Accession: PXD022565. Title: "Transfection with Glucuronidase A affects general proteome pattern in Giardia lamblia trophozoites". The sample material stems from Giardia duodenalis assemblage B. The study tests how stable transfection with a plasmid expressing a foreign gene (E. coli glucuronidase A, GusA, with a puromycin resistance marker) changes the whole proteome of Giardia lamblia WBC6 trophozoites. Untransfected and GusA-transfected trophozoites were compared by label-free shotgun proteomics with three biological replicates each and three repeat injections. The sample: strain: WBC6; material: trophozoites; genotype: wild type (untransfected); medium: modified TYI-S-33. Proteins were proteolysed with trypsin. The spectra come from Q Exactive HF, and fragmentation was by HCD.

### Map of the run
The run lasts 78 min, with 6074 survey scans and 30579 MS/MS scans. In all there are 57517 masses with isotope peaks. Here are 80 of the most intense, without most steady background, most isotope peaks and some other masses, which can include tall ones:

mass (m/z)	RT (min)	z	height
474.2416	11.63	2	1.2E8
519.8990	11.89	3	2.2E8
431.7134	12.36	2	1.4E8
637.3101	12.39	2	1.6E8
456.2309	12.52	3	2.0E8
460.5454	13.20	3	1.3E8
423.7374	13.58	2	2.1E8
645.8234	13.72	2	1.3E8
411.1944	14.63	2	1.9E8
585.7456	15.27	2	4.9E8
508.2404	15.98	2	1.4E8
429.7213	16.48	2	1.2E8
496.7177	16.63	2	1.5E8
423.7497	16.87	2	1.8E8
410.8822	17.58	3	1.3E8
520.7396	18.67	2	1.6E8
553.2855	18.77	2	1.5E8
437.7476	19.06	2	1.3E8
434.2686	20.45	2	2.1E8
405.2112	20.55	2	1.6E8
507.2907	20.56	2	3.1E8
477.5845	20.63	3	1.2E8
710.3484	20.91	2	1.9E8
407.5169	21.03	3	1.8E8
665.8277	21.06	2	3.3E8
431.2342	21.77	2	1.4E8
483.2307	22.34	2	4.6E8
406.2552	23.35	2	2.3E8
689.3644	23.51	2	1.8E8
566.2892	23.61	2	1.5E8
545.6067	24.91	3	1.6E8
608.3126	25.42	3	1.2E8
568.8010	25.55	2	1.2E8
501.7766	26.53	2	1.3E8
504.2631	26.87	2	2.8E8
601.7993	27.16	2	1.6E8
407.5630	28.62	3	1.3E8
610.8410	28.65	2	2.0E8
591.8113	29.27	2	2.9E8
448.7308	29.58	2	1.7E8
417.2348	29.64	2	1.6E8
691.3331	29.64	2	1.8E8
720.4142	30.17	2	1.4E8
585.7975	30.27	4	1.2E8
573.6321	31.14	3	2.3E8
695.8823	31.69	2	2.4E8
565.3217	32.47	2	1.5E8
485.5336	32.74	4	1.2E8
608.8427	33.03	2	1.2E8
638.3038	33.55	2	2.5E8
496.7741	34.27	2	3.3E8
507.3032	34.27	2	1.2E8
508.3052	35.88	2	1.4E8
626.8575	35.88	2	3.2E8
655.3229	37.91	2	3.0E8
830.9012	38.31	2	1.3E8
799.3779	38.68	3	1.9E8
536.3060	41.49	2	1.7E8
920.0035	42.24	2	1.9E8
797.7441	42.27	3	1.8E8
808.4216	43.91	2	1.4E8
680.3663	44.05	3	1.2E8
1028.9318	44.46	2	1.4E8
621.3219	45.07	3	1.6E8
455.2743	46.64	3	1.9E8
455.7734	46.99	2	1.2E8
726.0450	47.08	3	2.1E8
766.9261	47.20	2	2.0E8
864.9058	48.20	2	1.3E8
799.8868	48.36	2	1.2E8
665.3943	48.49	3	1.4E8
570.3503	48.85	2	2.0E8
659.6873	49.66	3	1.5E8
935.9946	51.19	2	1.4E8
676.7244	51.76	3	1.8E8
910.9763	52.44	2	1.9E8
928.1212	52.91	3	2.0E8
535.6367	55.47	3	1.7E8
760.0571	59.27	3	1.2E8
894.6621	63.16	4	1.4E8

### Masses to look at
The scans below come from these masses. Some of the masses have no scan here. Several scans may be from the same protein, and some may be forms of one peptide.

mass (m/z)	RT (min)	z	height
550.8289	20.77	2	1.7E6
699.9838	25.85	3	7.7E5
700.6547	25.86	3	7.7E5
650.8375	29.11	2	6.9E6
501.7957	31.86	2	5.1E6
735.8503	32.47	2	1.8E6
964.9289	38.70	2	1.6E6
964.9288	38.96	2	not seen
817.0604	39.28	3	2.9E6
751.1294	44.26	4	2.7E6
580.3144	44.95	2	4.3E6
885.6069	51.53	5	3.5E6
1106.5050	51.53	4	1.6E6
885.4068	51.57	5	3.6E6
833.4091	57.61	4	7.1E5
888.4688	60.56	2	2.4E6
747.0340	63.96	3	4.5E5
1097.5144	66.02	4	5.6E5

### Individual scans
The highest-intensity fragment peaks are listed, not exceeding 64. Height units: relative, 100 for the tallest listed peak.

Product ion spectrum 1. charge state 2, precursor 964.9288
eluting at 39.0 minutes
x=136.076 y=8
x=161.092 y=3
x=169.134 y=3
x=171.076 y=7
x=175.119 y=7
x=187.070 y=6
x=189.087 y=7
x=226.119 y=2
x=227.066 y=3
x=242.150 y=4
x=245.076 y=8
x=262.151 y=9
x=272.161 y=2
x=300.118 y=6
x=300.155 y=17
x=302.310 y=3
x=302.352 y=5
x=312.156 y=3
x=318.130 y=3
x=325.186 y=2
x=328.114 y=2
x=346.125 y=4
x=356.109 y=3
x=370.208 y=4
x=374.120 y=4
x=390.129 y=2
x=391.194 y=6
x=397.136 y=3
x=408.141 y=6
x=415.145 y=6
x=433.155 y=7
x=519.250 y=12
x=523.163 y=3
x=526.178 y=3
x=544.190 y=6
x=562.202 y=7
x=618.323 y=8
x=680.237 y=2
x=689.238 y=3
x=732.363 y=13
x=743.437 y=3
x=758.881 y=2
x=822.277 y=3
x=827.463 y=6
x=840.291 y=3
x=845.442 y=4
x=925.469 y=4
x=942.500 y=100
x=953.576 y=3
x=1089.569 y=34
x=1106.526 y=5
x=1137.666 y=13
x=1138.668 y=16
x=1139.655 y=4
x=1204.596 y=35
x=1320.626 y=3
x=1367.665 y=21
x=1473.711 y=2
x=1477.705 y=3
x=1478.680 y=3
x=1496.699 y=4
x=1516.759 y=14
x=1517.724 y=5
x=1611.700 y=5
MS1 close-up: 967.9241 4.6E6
Ranking:
1. STEDEYDFPINVQESR, 99%
Peak assignments: y1 (175.119) | y2 (262.151) | y3 (391.194) | y4 (519.250) | y5 (618.323) | y6 (732.363) | y7 (845.442) | y8 (942.500) | y9 (1089.569) | y10 (1204.596) | y11 (1367.665) | y12 (1496.699) | b2 (189.087) | b3 (318.130) | b4 (433.155) | b5 (562.202) | b7 (840.291) | y8-17 (925.469) | y12-18 (1478.680) | b2-18 (171.076) | b3-18 (300.118) | b4-18 (415.145) | b5-18 (544.190) | b7-18 (822.277) | a2 (161.092) | int ED-18 (227.066) | int ED (245.076) | int PIN (325.186) | int TED-18 (328.114) | int TED (346.125) | int EDE-18 (356.109) | int EDE (374.120) | int DEY-18 (390.129) | int DEY (408.141) | imm(Y) (136.076)

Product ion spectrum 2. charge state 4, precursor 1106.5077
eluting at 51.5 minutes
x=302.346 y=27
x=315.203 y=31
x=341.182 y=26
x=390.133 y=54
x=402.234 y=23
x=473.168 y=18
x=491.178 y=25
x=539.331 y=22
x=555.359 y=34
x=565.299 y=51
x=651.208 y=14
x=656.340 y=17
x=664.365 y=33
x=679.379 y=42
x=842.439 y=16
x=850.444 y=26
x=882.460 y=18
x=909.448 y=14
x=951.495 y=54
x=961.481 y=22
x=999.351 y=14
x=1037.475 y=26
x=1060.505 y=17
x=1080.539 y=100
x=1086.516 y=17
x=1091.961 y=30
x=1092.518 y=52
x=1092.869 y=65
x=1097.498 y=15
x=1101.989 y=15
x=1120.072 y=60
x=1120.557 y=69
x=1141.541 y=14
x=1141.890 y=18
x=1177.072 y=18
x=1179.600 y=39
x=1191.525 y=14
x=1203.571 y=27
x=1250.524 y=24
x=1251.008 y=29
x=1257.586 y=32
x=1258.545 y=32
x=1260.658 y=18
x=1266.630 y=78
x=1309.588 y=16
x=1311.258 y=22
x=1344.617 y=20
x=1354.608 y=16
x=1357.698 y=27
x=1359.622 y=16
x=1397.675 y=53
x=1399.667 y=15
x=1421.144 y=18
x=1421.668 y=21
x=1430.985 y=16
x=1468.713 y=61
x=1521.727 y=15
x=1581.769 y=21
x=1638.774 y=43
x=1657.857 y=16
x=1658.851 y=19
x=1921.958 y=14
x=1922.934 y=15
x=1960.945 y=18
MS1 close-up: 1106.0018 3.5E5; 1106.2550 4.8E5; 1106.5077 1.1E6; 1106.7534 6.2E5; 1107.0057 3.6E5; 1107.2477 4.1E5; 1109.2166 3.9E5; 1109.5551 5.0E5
Ranking:
1. MEETC(+57.02)YNAFPHTVTSYHNPGYPDKLAMSVETWVYSAPK selected as M+2, 75%
2. MEETC(+57.02)YNAFPHTVTSYHN(+0.98)PGYPDKLAMSVETWVYSAPK selected as M+1, 20%
Peak assignments, taking the likeliest candidate: y3 (315.203) | y4 (402.234) | y5 (565.299) | y6 (664.365) | y7 (850.444) | y8 (951.495) | y9 (1080.539) | y10 (1179.600) | y11 (1266.630) | y12 (1397.675) | y13 (1468.713) | y14 (1581.769) | y17 (1921.958) | y17^2 (961.481) | y20^2 (1120.072) | y21^2 (1177.072) | y29^3 (1092.518) | y30^3 (1141.541) | y33^3 (1257.586) | y35^3 (1344.617) | b3 (390.133) | b4 (491.178) | b5 (651.208) | b8 (999.351) | b18^2 (1091.961) | b21^2 (1250.524) | b4-18 (473.168) | int PDK (341.182) | int PDKLAM (656.340)

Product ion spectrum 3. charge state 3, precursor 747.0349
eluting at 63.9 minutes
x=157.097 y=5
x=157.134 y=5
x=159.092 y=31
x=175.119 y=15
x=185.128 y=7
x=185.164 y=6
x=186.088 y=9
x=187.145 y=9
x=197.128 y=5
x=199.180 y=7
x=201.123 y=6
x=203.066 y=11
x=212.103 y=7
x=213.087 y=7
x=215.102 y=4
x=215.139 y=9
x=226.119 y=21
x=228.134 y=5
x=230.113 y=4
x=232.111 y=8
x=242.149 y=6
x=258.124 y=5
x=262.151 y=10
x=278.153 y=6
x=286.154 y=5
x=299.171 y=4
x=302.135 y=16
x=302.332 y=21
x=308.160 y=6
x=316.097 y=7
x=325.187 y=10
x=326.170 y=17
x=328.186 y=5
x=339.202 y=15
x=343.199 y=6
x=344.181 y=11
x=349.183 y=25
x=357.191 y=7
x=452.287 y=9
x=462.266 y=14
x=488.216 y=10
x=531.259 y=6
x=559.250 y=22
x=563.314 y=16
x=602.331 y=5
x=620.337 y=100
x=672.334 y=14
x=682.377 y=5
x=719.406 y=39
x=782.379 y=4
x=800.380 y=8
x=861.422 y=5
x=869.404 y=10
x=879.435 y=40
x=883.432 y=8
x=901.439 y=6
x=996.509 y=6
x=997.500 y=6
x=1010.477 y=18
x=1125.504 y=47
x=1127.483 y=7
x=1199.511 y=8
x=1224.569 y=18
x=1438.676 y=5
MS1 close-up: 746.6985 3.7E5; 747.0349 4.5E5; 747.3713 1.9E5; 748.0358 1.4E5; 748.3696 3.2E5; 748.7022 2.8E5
Ranking:
1. SDVWALGATLVDMC(+57.02)VGTLSSR selected as M+1, 99%
Peak assignments: y1 (175.119) | y2 (262.151) | y3 (349.183) | y4 (462.266) | y5 (563.314) | y6 (620.337) | y7 (719.406) | y8 (879.435) | y9 (1010.477) | y10 (1125.504) | y11 (1224.569) | b2 (203.066) | b3 (302.135) | b4 (488.216) | b5 (559.250) | b6 (672.334) | b9 (901.439) | y6-18 (602.331) | y8-18 (861.422) | b8-18 (782.379) | b9-18 (883.432) | b10-18 (996.509) | a5 (531.259) | int VG (157.097) | int AL-28 (157.134) | int AL (185.128) | int TL-28 (187.145) | int TL-18 (197.128) | int LS (201.123) | int GAT-18 (212.103) | int DV (215.102) | int TL (215.139) | int GAT (230.113) | int ALG (242.149) | int WA (258.124) | int VW (286.154) | int LVD (328.186) | int LGAT (343.199) | int VWA (357.191) | imm(W) (159.092)

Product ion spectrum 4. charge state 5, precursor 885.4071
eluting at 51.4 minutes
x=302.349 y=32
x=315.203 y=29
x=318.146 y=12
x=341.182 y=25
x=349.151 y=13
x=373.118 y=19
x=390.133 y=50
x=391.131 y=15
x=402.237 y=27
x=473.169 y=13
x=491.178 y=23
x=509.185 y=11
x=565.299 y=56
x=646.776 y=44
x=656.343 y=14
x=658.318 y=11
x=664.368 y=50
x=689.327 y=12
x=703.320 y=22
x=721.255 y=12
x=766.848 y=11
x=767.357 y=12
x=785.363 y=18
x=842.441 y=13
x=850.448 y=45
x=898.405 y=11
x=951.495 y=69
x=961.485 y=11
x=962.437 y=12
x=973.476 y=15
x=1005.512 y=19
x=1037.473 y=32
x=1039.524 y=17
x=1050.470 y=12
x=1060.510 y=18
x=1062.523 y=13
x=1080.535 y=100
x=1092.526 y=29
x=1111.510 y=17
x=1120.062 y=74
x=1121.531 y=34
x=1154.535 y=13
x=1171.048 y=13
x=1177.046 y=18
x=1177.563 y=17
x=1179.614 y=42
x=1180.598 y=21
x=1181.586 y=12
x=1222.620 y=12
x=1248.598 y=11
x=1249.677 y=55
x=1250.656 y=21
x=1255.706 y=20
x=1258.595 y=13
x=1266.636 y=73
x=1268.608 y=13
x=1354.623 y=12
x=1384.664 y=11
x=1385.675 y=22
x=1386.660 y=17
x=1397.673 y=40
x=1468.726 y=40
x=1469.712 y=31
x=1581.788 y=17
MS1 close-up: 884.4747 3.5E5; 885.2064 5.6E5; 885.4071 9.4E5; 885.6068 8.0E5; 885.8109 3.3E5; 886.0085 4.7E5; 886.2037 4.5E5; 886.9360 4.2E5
Ranking:
1. MEETC(+57.02)YNAFPHTVTSYHNPGYPDKLAMSVETWVYSAPK selected as M+2, 75%
2. MEETC(+57.02)YNAFPHTVTSYHN(+0.98)PGYPDKLAMSVETWVYSAPK selected as M+1, 10%
Peak assignments, taking the likeliest candidate: y3 (315.203) | y4 (402.237) | y5 (565.299) | y6 (664.368) | y7 (850.448) | y8 (951.495) | y9 (1080.535) | y10 (1179.614) | y11 (1266.636) | y12 (1397.673) | y13 (1468.726) | y14 (1581.788) | y17^2 (961.485) | y20^2 (1120.062) | y29^3 (1092.526) | b3 (390.133) | b4 (491.178) | y9-18 (1062.523) | b4-18 (473.169) | int PGY (318.146) | int PDK (341.182) | int YNA (349.151) | int ETC(+57.02)-18 (373.118) | int ETC(+57.02) (391.131) | int C(+57.02)YNA (509.185) | int PDKLAM (656.343) | int PGYPDK (658.318)

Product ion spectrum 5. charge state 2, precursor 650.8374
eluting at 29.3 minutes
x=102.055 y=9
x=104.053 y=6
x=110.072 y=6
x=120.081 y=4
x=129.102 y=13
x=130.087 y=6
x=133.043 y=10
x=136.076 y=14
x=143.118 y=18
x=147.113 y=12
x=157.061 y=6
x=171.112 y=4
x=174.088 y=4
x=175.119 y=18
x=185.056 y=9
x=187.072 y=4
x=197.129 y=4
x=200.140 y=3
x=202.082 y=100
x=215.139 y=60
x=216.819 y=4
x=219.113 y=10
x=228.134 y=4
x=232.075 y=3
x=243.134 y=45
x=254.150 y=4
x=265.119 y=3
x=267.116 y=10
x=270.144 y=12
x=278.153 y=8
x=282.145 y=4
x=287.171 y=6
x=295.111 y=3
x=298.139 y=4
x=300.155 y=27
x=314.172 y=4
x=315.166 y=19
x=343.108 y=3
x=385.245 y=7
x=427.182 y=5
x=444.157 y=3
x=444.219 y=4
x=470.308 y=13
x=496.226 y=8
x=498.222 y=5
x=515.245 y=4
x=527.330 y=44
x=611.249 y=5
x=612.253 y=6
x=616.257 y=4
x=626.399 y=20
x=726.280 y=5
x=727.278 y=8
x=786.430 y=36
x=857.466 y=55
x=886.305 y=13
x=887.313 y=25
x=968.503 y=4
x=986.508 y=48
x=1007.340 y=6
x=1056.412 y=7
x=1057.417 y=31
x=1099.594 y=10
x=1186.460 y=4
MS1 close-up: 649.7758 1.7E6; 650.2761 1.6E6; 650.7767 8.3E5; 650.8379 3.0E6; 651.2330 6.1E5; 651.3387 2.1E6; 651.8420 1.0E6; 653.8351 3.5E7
Ranking:
1. SNIEAC(+57.02)VGPVVR, 99%
Peak assignments: y1 (175.119) | y4 (470.308) | y5 (527.330) | y6 (626.399) | y7 (786.430) | y8 (857.466) | y9 (986.508) | y10 (1099.594) | b2 (202.082) | b3 (315.166) | b5 (515.245) | y9-18 (968.503) | b2-17 (185.056) | b3-17 (298.139) | b4-17 (427.182) | b5-17 (498.222) | a2 (174.088) | a3 (287.171) | int PV (197.129) | int NI-28 (200.140) | int NI (228.134) | int AC(+57.02) (232.075) | int VGP (254.150) | int IEA (314.172) | imm(E) (102.055) | imm(C(cam)) (133.043)
Likely also present: LEGIC(+57.02)DDSMMK (2+, m/z 649.77): y1 (147.113) | b2 (243.134) | y2 (278.153) | b3 (300.155) | y4 (496.226) | y5 (611.249) | y6 (726.280) | y7 (886.305) | y9 (1056.412)

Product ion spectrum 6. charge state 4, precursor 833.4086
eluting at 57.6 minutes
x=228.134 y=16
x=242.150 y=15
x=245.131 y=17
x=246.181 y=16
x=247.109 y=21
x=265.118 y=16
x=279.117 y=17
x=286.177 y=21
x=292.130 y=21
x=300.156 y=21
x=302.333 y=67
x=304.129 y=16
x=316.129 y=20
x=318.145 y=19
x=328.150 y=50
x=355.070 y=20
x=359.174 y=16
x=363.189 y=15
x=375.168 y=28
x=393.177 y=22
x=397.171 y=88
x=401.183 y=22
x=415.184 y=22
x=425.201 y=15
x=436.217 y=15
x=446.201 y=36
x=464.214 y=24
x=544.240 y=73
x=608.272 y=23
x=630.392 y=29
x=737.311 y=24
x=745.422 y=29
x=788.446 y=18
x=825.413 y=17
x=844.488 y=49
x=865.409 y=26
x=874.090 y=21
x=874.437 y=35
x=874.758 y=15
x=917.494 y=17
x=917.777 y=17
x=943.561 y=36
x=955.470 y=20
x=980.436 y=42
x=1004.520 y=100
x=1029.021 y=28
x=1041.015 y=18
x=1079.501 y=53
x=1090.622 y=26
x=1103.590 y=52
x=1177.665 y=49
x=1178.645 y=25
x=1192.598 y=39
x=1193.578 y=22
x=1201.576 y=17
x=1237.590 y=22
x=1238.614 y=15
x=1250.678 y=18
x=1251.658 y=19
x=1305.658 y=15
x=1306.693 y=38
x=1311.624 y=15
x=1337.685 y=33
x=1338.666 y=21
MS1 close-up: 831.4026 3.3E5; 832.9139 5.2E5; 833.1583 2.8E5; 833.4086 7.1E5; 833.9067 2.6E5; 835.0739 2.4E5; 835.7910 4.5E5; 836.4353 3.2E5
Ranking:
1. AGYTALMFASQMGHTEVVQLLVDKEGGMTDK selected as M+3, 85%
Protein: Protein 21.1 (QR46_3190, A0A132NRW5)
Peak assignments: y3 (363.189) | y6 (608.272) | y7 (737.311) | y8 (865.409) | y9 (980.436) | y10 (1079.501) | y11 (1192.598) | y12 (1305.658) | y22^2 (1201.576) | y24^3 (874.090) | y25^3 (917.777) | y26^3 (955.470) | b3 (292.130) | b4 (393.177) | b5 (464.214) | b4-18 (375.168) | b5-18 (446.201) | a5 (436.217) | int TAL (286.177)

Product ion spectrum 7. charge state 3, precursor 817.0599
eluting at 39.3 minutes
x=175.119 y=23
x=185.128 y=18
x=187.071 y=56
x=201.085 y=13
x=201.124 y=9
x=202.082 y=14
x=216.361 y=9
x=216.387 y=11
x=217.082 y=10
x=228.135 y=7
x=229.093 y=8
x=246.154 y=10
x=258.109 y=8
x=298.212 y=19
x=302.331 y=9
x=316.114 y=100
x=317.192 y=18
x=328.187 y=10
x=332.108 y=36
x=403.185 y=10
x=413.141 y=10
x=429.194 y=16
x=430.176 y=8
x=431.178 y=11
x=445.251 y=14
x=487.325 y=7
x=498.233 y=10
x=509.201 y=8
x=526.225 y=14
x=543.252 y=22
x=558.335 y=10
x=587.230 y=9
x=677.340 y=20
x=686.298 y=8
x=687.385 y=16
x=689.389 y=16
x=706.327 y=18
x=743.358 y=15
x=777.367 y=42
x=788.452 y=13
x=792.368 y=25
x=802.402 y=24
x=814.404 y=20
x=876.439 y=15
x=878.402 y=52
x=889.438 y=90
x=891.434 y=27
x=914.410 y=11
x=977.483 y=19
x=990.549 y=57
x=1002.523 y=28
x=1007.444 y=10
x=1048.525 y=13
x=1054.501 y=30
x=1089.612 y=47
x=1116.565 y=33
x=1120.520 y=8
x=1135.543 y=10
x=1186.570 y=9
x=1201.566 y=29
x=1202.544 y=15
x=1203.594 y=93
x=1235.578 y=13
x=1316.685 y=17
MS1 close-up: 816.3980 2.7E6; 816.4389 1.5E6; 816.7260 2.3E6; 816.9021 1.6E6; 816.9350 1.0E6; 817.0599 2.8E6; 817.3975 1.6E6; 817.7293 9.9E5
Ranking:
1. AEEQEVEVINATSATVANSC(+57.02)AVR selected as M+1, 85%
2. AEEQEVEVIN(+0.98)ATSATVANSC(+57.02)AVR, 5%
Peak assignments, taking the likeliest candidate: y1 (175.119) | y6 (706.327) | y7 (777.367) | y8 (876.439) | y9 (977.483) | y10 (1048.525) | y11 (1135.543) | b2 (201.085) | b5 (587.230) | b6 (686.298) | b8 (914.410)

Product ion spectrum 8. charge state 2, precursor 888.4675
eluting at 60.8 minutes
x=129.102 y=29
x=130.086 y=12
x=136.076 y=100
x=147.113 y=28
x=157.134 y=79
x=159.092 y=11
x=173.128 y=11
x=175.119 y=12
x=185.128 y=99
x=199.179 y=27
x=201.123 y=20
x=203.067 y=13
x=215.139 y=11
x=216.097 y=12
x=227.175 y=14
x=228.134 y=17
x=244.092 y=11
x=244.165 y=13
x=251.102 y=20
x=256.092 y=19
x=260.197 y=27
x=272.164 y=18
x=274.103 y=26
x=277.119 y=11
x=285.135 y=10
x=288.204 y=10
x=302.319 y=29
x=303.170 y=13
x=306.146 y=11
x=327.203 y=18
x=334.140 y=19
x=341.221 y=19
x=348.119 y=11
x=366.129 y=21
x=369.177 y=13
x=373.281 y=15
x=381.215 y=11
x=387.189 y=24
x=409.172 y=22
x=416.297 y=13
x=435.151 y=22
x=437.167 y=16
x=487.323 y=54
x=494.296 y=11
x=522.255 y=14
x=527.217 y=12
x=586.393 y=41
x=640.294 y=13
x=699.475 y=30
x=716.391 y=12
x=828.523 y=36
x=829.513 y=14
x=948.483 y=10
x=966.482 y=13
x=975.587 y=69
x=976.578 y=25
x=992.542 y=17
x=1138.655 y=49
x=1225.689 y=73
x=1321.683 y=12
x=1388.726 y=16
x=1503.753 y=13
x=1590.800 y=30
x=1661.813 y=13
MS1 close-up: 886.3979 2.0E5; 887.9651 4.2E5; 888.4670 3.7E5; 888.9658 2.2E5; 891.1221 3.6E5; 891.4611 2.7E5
Ranking:
1. IASDYSYFEIVNLLK selected as M+1, 99%
Protein: Protein 21.1 (QR46_3190, A0A132NRW5)
Peak assignments: y1 (147.113) | y2 (260.197) | y3 (373.281) | y4 (487.323) | y5 (586.393) | y6 (699.475) | y7 (828.523) | y8 (975.587) | y9 (1138.655) | y10 (1225.689) | y11 (1388.726) | y12 (1503.753) | y13 (1590.800) | y14 (1661.813) | b2 (185.128) | b3 (272.164) | b4 (387.189) | y1-18 (129.102) | y1-17 (130.086) | b4-18 (369.177) | a2 (157.134) | a3 (244.165) | int LL-28 (199.179) | int SD (203.067) | int LL (227.175) | int NL (228.134) | int YS (251.102) | int ASD-18 (256.092) | int ASD (274.103) | int FE (277.119) | int IVN (327.203) | int NLL (341.221) | int SDY-18 (348.119) | int SDY (366.129) | int ASDY (437.167) | int SYFE (527.217) | imm(Y) (136.076)

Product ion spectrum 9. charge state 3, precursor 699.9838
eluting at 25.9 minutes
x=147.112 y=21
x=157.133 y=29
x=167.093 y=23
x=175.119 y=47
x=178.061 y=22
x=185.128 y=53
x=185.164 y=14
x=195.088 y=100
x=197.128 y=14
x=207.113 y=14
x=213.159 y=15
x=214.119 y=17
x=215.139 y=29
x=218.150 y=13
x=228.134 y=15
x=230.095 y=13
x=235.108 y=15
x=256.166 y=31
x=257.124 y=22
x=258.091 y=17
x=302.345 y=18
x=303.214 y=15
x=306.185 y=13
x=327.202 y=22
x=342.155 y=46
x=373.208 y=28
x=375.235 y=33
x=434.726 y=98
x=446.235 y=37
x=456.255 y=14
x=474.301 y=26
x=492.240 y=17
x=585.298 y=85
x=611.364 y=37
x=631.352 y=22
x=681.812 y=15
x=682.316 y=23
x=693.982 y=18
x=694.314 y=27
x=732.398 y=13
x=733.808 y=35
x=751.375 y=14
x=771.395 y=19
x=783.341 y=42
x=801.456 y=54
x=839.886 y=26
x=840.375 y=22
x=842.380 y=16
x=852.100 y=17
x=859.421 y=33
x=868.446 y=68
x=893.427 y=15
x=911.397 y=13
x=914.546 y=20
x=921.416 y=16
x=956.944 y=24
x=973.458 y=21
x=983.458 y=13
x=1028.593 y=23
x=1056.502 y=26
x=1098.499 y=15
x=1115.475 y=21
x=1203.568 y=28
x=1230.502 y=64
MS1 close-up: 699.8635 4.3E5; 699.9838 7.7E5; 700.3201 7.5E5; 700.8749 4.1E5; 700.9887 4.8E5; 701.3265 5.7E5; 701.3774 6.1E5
Ranking:
1. RGLEEPC(+57.02)SADDPC(+57.02)HVSLR, 99%
Peak assignments: y1 (175.119) | y3 (375.235) | y4 (474.301) | y5 (611.364) | y5^2 (306.185) | y6 (771.395) | y7 (868.446) | y7^2 (434.726) | y8^2 (492.240) | y9 (1098.499) | b4 (456.255) | b5 (585.298) | b7 (842.380) | b10 (1115.475) | b11 (1230.502) | b8-18 (911.397) | parent-18^3 (693.982) | parent-17^3 (694.314)

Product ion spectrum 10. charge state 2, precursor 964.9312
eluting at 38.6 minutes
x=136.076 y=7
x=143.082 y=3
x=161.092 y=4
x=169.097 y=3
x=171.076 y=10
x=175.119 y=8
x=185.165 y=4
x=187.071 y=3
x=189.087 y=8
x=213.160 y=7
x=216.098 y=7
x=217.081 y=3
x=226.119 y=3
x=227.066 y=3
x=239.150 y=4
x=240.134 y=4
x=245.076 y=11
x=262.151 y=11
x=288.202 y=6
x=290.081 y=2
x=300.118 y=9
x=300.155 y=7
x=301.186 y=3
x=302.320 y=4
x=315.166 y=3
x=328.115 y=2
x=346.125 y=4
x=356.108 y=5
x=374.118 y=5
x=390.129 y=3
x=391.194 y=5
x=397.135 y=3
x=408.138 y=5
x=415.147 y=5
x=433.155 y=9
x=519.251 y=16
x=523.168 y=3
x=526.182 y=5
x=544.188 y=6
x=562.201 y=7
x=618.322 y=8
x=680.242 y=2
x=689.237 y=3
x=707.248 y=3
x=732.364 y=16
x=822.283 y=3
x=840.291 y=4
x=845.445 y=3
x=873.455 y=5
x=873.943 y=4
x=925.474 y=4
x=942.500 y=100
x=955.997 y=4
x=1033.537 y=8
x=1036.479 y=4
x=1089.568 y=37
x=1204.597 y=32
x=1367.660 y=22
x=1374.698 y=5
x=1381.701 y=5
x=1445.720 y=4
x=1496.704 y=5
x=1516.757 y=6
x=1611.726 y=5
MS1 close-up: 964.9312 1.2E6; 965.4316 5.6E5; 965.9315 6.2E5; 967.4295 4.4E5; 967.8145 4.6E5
Same precursor as scan 1 and at about the same time. The peaks in common include scan 1's y5, y6, y7, y8, y9, y10, y11 and y12.
Ranking:
1. STEDEYDFPINVQESR, 99%
Peak assignments: y1 (175.119) | y2 (262.151) | y3 (391.194) | y4 (519.251) | y5 (618.322) | y6 (732.364) | y7 (845.445) | y8 (942.500) | y9 (1089.568) | y10 (1204.597) | y11 (1367.660) | y12 (1496.704) | y13 (1611.726) | b2 (189.087) | b4 (433.155) | b5 (562.201) | b7 (840.291) | y8-17 (925.474) | b2-18 (171.076) | b3-18 (300.118) | b4-18 (415.147) | b5-18 (544.188) | b6-18 (707.248) | b7-18 (822.283) | a2 (161.092) | int ES (217.081) | int ED-18 (227.066) | int ED (245.076) | int TED-18 (328.115) | int TED (346.125) | int EDE-18 (356.108) | int EDE (374.118) | int DEY-18 (390.129) | int DEY (408.138) | int DEYD (523.168) | imm(Y) (136.076)

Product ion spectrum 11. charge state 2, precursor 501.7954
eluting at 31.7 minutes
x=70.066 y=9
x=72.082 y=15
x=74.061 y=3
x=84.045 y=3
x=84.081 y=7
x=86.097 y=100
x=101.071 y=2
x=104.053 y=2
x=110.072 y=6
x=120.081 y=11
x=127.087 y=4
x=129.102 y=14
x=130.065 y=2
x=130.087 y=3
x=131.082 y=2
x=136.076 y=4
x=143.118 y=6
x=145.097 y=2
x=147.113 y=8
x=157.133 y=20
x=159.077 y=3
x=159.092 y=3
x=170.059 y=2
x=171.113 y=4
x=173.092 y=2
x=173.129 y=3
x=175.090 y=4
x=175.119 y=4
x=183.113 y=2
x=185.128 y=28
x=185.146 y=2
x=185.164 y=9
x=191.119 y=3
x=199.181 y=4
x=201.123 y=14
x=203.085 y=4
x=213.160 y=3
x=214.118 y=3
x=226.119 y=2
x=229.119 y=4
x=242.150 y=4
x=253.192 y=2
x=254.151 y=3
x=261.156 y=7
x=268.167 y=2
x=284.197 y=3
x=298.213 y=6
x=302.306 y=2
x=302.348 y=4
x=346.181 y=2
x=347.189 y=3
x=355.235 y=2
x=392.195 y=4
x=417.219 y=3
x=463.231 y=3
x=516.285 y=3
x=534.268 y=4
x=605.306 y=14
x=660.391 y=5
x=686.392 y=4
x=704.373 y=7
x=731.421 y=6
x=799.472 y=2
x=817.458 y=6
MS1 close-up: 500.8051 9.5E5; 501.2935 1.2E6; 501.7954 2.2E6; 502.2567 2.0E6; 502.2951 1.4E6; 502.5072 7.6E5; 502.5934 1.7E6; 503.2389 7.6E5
Ranking:
1. IALVAAAMNK selected as M+1, 99%
Protein: Protein 21.1 (QR46_3190, A0A132NRW5)
Peak assignments: y1 (147.113) | y2 (261.156) | y3 (392.195) | y4 (463.231) | y5 (534.268) | y6 (605.306) | y7 (704.373) | y8 (817.458) | b2 (185.128) | b3 (298.213) | y1-18 (129.102) | y1-17 (130.087) | a2 (157.133) | int VA-28 (143.118) | int VA (171.113) | int AM-28 (175.090) | int LV-28 (185.164) | int AM (203.085) | int LV (213.160) | int AAA (214.118) | int VAA (242.150) | int ALV (284.197) | int ALVA (355.235) | imm(V) (72.082) | imm(K-17) (84.081) | imm(L/I) (86.097) | imm(M) (104.053)

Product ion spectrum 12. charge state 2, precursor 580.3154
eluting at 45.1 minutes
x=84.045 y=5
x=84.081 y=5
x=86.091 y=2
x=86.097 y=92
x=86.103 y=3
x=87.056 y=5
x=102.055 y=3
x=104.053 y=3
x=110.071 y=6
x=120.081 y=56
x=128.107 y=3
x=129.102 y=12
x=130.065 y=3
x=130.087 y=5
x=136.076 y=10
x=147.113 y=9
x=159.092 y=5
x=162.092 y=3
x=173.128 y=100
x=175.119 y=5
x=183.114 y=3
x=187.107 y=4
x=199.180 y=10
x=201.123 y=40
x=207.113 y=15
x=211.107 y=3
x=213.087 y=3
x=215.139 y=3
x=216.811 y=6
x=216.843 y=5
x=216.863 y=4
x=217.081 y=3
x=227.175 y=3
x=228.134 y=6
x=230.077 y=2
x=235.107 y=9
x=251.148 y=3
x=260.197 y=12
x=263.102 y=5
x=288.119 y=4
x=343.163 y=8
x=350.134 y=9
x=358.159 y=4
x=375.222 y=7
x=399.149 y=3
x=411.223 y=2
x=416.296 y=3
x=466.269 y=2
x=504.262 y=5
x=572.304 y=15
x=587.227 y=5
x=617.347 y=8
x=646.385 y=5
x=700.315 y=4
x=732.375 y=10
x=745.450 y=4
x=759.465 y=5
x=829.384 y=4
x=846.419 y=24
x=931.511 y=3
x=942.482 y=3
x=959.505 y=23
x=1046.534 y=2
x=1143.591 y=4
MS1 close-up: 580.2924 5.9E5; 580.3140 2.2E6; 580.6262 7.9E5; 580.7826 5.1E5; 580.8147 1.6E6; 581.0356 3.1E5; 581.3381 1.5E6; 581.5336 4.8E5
Ranking:
1. SIINDLEDLK, 99%
Protein: Protein 21.1 (QR46_3190, A0A132NRW5)
Peak assignments: y1 (147.113) | y2 (260.197) | y3 (375.222) | y4 (504.262) | y5 (617.347) | y6 (732.375) | y7 (846.419) | y8 (959.505) | b2 (201.123) | y1-18 (129.102) | y1-17 (130.087) | y7-17 (829.384) | y8-17 (942.482) | b2-18 (183.114) | b4-17 (411.223) | a2 (173.128) | int II-28 (199.180) | int II (227.175) | int IN (228.134) | int ND (230.077) | int IND (343.163) | int DLE (358.159) | imm(E-18) (84.045) | imm(K-17) (84.081) | imm(L/I) (86.097) | imm(N) (87.056) | imm(E) (102.055)

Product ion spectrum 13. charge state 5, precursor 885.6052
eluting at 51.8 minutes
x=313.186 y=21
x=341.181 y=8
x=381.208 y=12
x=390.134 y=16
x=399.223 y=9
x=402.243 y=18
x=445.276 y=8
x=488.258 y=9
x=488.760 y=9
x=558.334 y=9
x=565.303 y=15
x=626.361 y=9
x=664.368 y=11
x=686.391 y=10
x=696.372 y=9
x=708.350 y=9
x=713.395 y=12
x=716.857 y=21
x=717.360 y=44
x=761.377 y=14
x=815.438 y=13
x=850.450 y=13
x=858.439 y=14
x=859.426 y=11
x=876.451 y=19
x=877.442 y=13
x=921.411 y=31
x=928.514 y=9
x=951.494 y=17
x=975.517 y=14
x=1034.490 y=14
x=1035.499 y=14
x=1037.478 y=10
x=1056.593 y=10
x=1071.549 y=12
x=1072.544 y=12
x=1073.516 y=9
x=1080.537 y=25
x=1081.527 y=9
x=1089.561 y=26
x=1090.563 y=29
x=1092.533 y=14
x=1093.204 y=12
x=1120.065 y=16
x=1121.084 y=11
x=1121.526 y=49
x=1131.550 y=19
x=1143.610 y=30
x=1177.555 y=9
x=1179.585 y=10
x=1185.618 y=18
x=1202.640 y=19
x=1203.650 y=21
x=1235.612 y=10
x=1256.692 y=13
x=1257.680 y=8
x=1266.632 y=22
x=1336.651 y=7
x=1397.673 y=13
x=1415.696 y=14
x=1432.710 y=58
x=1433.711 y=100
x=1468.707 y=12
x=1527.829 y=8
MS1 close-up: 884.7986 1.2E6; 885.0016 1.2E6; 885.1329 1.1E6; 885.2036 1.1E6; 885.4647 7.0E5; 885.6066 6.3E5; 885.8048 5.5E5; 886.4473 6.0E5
Ranking:
1. MEETC(+57.02)YNAFPHTVTSYHNPGYPDKLAMSVETWVYSAPK selected as M+3, 35%
2. MEETC(+57.02)YNAFPHTVTSYHN(+0.98)PGYPDKLAMSVETWVYSAPK selected as M+2, 30%
3. MEETC(+57.02)YN(+0.98)AFPHTVTSYHNPGYPDKLAMSVETWVYSAPK selected as M+2, 25%
Peak assignments, taking the likeliest candidate: y5 (565.303) | y6 (664.368) | y7 (850.450) | y8 (951.494) | y9 (1080.537) | y10 (1179.585) | y11 (1266.632) | y12 (1397.673) | y13 (1468.707) | y19^2 (1071.549) | y20^2 (1120.065) | y29^3 (1092.533) | b3 (390.134) | y18-17^2 (1034.490)

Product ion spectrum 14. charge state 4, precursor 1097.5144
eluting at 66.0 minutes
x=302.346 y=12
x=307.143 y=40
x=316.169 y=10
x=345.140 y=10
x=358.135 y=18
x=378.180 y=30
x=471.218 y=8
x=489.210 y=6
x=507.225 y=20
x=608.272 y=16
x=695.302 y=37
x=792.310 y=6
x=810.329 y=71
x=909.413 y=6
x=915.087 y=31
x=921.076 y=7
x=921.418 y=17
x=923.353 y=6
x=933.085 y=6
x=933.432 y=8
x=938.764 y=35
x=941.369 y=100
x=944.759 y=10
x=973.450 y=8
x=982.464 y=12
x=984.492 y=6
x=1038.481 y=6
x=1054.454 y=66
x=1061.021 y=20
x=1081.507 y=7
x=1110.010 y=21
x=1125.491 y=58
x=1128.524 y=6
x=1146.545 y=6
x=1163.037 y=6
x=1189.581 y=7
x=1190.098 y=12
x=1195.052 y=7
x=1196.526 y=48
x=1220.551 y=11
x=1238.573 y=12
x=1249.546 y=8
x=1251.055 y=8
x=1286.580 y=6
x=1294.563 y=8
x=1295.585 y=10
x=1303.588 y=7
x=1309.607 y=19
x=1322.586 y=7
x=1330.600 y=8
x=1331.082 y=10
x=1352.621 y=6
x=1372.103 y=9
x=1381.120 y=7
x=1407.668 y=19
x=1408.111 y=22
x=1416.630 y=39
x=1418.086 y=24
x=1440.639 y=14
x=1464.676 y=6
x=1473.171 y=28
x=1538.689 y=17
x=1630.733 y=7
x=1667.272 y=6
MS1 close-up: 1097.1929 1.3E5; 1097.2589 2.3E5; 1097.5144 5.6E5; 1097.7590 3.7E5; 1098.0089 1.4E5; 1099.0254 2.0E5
Ranking:
1. NQDLDTALLLVEHEHSMTNYDGYTAIMLAALMDSTEAC(+57.02)K selected as M+2, 99%
Protein: Protein 21.1 (QR46_3190, A0A132NRW5)
Peak assignments: y2 (307.143) | y3 (378.180) | y4 (507.225) | y5 (608.272) | y6 (695.302) | y7 (810.329) | y8 (941.369) | y9 (1054.454) | y10 (1125.491) | y11 (1196.526) | y12 (1309.607) | y13 (1440.639) | y18^2 (973.450) | b3 (358.135) | b4 (471.218) | b9 (984.492) | b19^2 (1081.507) | b20^2 (1163.037) | b21^2 (1220.551) | b23^2 (1330.600) | b24^2 (1381.120) | b24^3 (921.076) | b25^2 (1416.630) | b25^3 (944.759) | b26^2 (1473.171) | b26^3 (982.464) | b27^2 (1538.689) | b29^2 (1630.733) | y4-18 (489.210) | y7-18 (792.310) | y8-18 (923.353) | b24-18^2 (1372.103) | b25-17^2 (1408.111) | b26-17^2 (1464.676) | int AIM (316.169) | b24^3 iso1 (921.418)

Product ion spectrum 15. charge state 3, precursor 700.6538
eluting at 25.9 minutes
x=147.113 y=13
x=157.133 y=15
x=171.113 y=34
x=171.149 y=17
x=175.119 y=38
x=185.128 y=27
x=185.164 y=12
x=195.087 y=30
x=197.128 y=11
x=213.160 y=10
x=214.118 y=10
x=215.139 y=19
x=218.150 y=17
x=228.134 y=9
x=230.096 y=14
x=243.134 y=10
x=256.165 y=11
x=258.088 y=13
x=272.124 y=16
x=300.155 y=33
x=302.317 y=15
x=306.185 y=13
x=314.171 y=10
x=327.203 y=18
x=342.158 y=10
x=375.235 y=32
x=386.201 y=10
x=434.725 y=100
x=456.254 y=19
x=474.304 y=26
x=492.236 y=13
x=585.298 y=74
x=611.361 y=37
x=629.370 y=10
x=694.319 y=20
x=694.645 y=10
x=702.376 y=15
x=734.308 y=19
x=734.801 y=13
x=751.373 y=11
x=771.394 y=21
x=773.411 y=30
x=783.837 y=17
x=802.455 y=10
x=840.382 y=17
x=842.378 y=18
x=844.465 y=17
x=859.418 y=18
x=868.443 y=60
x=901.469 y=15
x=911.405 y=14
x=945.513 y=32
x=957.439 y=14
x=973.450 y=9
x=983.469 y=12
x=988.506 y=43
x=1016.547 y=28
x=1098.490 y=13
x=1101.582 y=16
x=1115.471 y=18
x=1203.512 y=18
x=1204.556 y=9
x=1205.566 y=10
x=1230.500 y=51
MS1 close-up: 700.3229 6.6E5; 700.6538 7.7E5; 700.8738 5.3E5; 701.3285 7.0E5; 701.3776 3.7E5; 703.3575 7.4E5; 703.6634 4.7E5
Ranking:
1. RGLEEPC(+57.02)SADDPC(+57.02)HVSLR selected as M+2, 99%
Peak assignments: y1 (175.119) | y3 (375.235) | y4 (474.304) | y5 (611.361) | y5^2 (306.185) | y6 (771.394) | y6^2 (386.201) | y7 (868.443) | y7^2 (434.725) | y8 (983.469) | y8^2 (492.236) | y9 (1098.490) | b4 (456.254) | b5 (585.298) | b7 (842.378) | b10 (1115.471) | b11 (1230.500) | b8-18 (911.405) | parent-17^3 (694.319) | int GL (171.113) | int LE-28 (215.139) | int PC(+57.02)-28 (230.096) | int LE (243.134) | int PC(+57.02) (258.088) | int GLE (300.155)

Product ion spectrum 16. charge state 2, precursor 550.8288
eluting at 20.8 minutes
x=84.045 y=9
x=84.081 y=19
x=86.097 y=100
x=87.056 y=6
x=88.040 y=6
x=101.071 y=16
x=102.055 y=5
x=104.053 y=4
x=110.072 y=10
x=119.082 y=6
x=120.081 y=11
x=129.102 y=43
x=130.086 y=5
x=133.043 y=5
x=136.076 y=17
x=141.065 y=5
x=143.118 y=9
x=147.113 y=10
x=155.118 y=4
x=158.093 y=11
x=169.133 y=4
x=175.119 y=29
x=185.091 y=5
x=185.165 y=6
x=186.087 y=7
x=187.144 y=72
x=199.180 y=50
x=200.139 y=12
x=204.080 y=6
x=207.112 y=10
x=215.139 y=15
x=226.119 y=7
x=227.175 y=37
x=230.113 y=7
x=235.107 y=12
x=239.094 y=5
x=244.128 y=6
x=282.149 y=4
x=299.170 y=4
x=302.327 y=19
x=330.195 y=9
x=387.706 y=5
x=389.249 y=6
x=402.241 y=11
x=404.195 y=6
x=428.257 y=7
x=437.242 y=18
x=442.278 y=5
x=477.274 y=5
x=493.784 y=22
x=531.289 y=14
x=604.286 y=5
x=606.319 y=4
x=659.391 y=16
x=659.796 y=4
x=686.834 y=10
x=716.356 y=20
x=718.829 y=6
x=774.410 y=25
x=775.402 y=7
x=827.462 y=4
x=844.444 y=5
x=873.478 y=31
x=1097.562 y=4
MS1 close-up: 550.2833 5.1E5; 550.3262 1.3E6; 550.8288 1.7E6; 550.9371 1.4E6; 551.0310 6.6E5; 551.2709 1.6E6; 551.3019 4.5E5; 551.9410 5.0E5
Ranking:
1. ILVDKEGGIR selected as M+1, 99%
Protein: Protein 21.1 (QR46_3190, A0A132NRW5)
Peak assignments: y1 (175.119) | y4 (402.241) | y5 (531.289) | y6^2 (330.195) | y7 (774.410) | y7^2 (387.706) | y8 (873.478) | y8^2 (437.242) | y9^2 (493.784) | b2 (227.175) | y1-17 (158.093) | a2 (199.180) | int DK (244.128) | imm(E-18) (84.045) | imm(K-17) (84.081) | imm(L/I) (86.097) | imm(D) (88.040) | imm(E) (102.055)

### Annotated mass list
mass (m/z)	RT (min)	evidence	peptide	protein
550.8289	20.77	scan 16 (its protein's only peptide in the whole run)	ILVDKEGGIR selected as M+1	Protein 21.1 (A0A132NRW5) (rests on one peptide)
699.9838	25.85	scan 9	RGLEEPC(+57.02)SADDPC(+57.02)HVSLR	-
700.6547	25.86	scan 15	RGLEEPC(+57.02)SADDPC(+57.02)HVSLR selected as M+2	-
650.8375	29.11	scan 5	SNIEAC(+57.02)VGPVVR	-
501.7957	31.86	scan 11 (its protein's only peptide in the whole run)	IALVAAAMNK selected as M+1	Protein 21.1 (A0A132NRW5) (rests on one peptide)
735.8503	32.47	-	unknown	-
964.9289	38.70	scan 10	STEDEYDFPINVQESR	-
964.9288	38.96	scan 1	STEDEYDFPINVQESR	-
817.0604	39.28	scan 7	AEEQEVEVINATSATVANSC(+57.02)AVR selected as M+1	-
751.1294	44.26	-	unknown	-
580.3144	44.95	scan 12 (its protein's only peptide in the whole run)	SIINDLEDLK	Protein 21.1 (A0A132NRW5) (rests on one peptide)
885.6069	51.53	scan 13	MEETC(+57.02)YNAFPHTVTSYHNPGYPDKLAMSVETWVYSAPK selected as M+3 (uncertain)	-
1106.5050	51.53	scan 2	MEETC(+57.02)YNAFPHTVTSYHNPGYPDKLAMSVETWVYSAPK selected as M+2 (uncertain)	-
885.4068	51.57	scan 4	MEETC(+57.02)YNAFPHTVTSYHNPGYPDKLAMSVETWVYSAPK selected as M+2 (uncertain)	-
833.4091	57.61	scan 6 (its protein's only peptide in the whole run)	AGYTALMFASQMGHTEVVQLLVDKEGGMTDK selected as M+3	Protein 21.1 (A0A132NRW5) (rests on one peptide)
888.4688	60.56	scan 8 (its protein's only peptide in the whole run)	IASDYSYFEIVNLLK selected as M+1	Protein 21.1 (A0A132NRW5) (rests on one peptide)
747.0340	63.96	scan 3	SDVWALGATLVDMC(+57.02)VGTLSSR selected as M+1	-
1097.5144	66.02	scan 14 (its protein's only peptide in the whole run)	NQDLDTALLLVEHEHSMTNYDGYTAIMLAALMDSTEAC(+57.02)K selected as M+2	Protein 21.1 (A0A132NRW5) (rests on one peptide)

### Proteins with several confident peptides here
- Scans 6, 8, 11, 12, 14 and 16: 6 peptides of Protein 21.1 (QR46_3190, A0A132NRW5). These scans cover residues 46-84, 162-171, 217-226, 371-401, 421-430 and 502-516 of its 519 residues.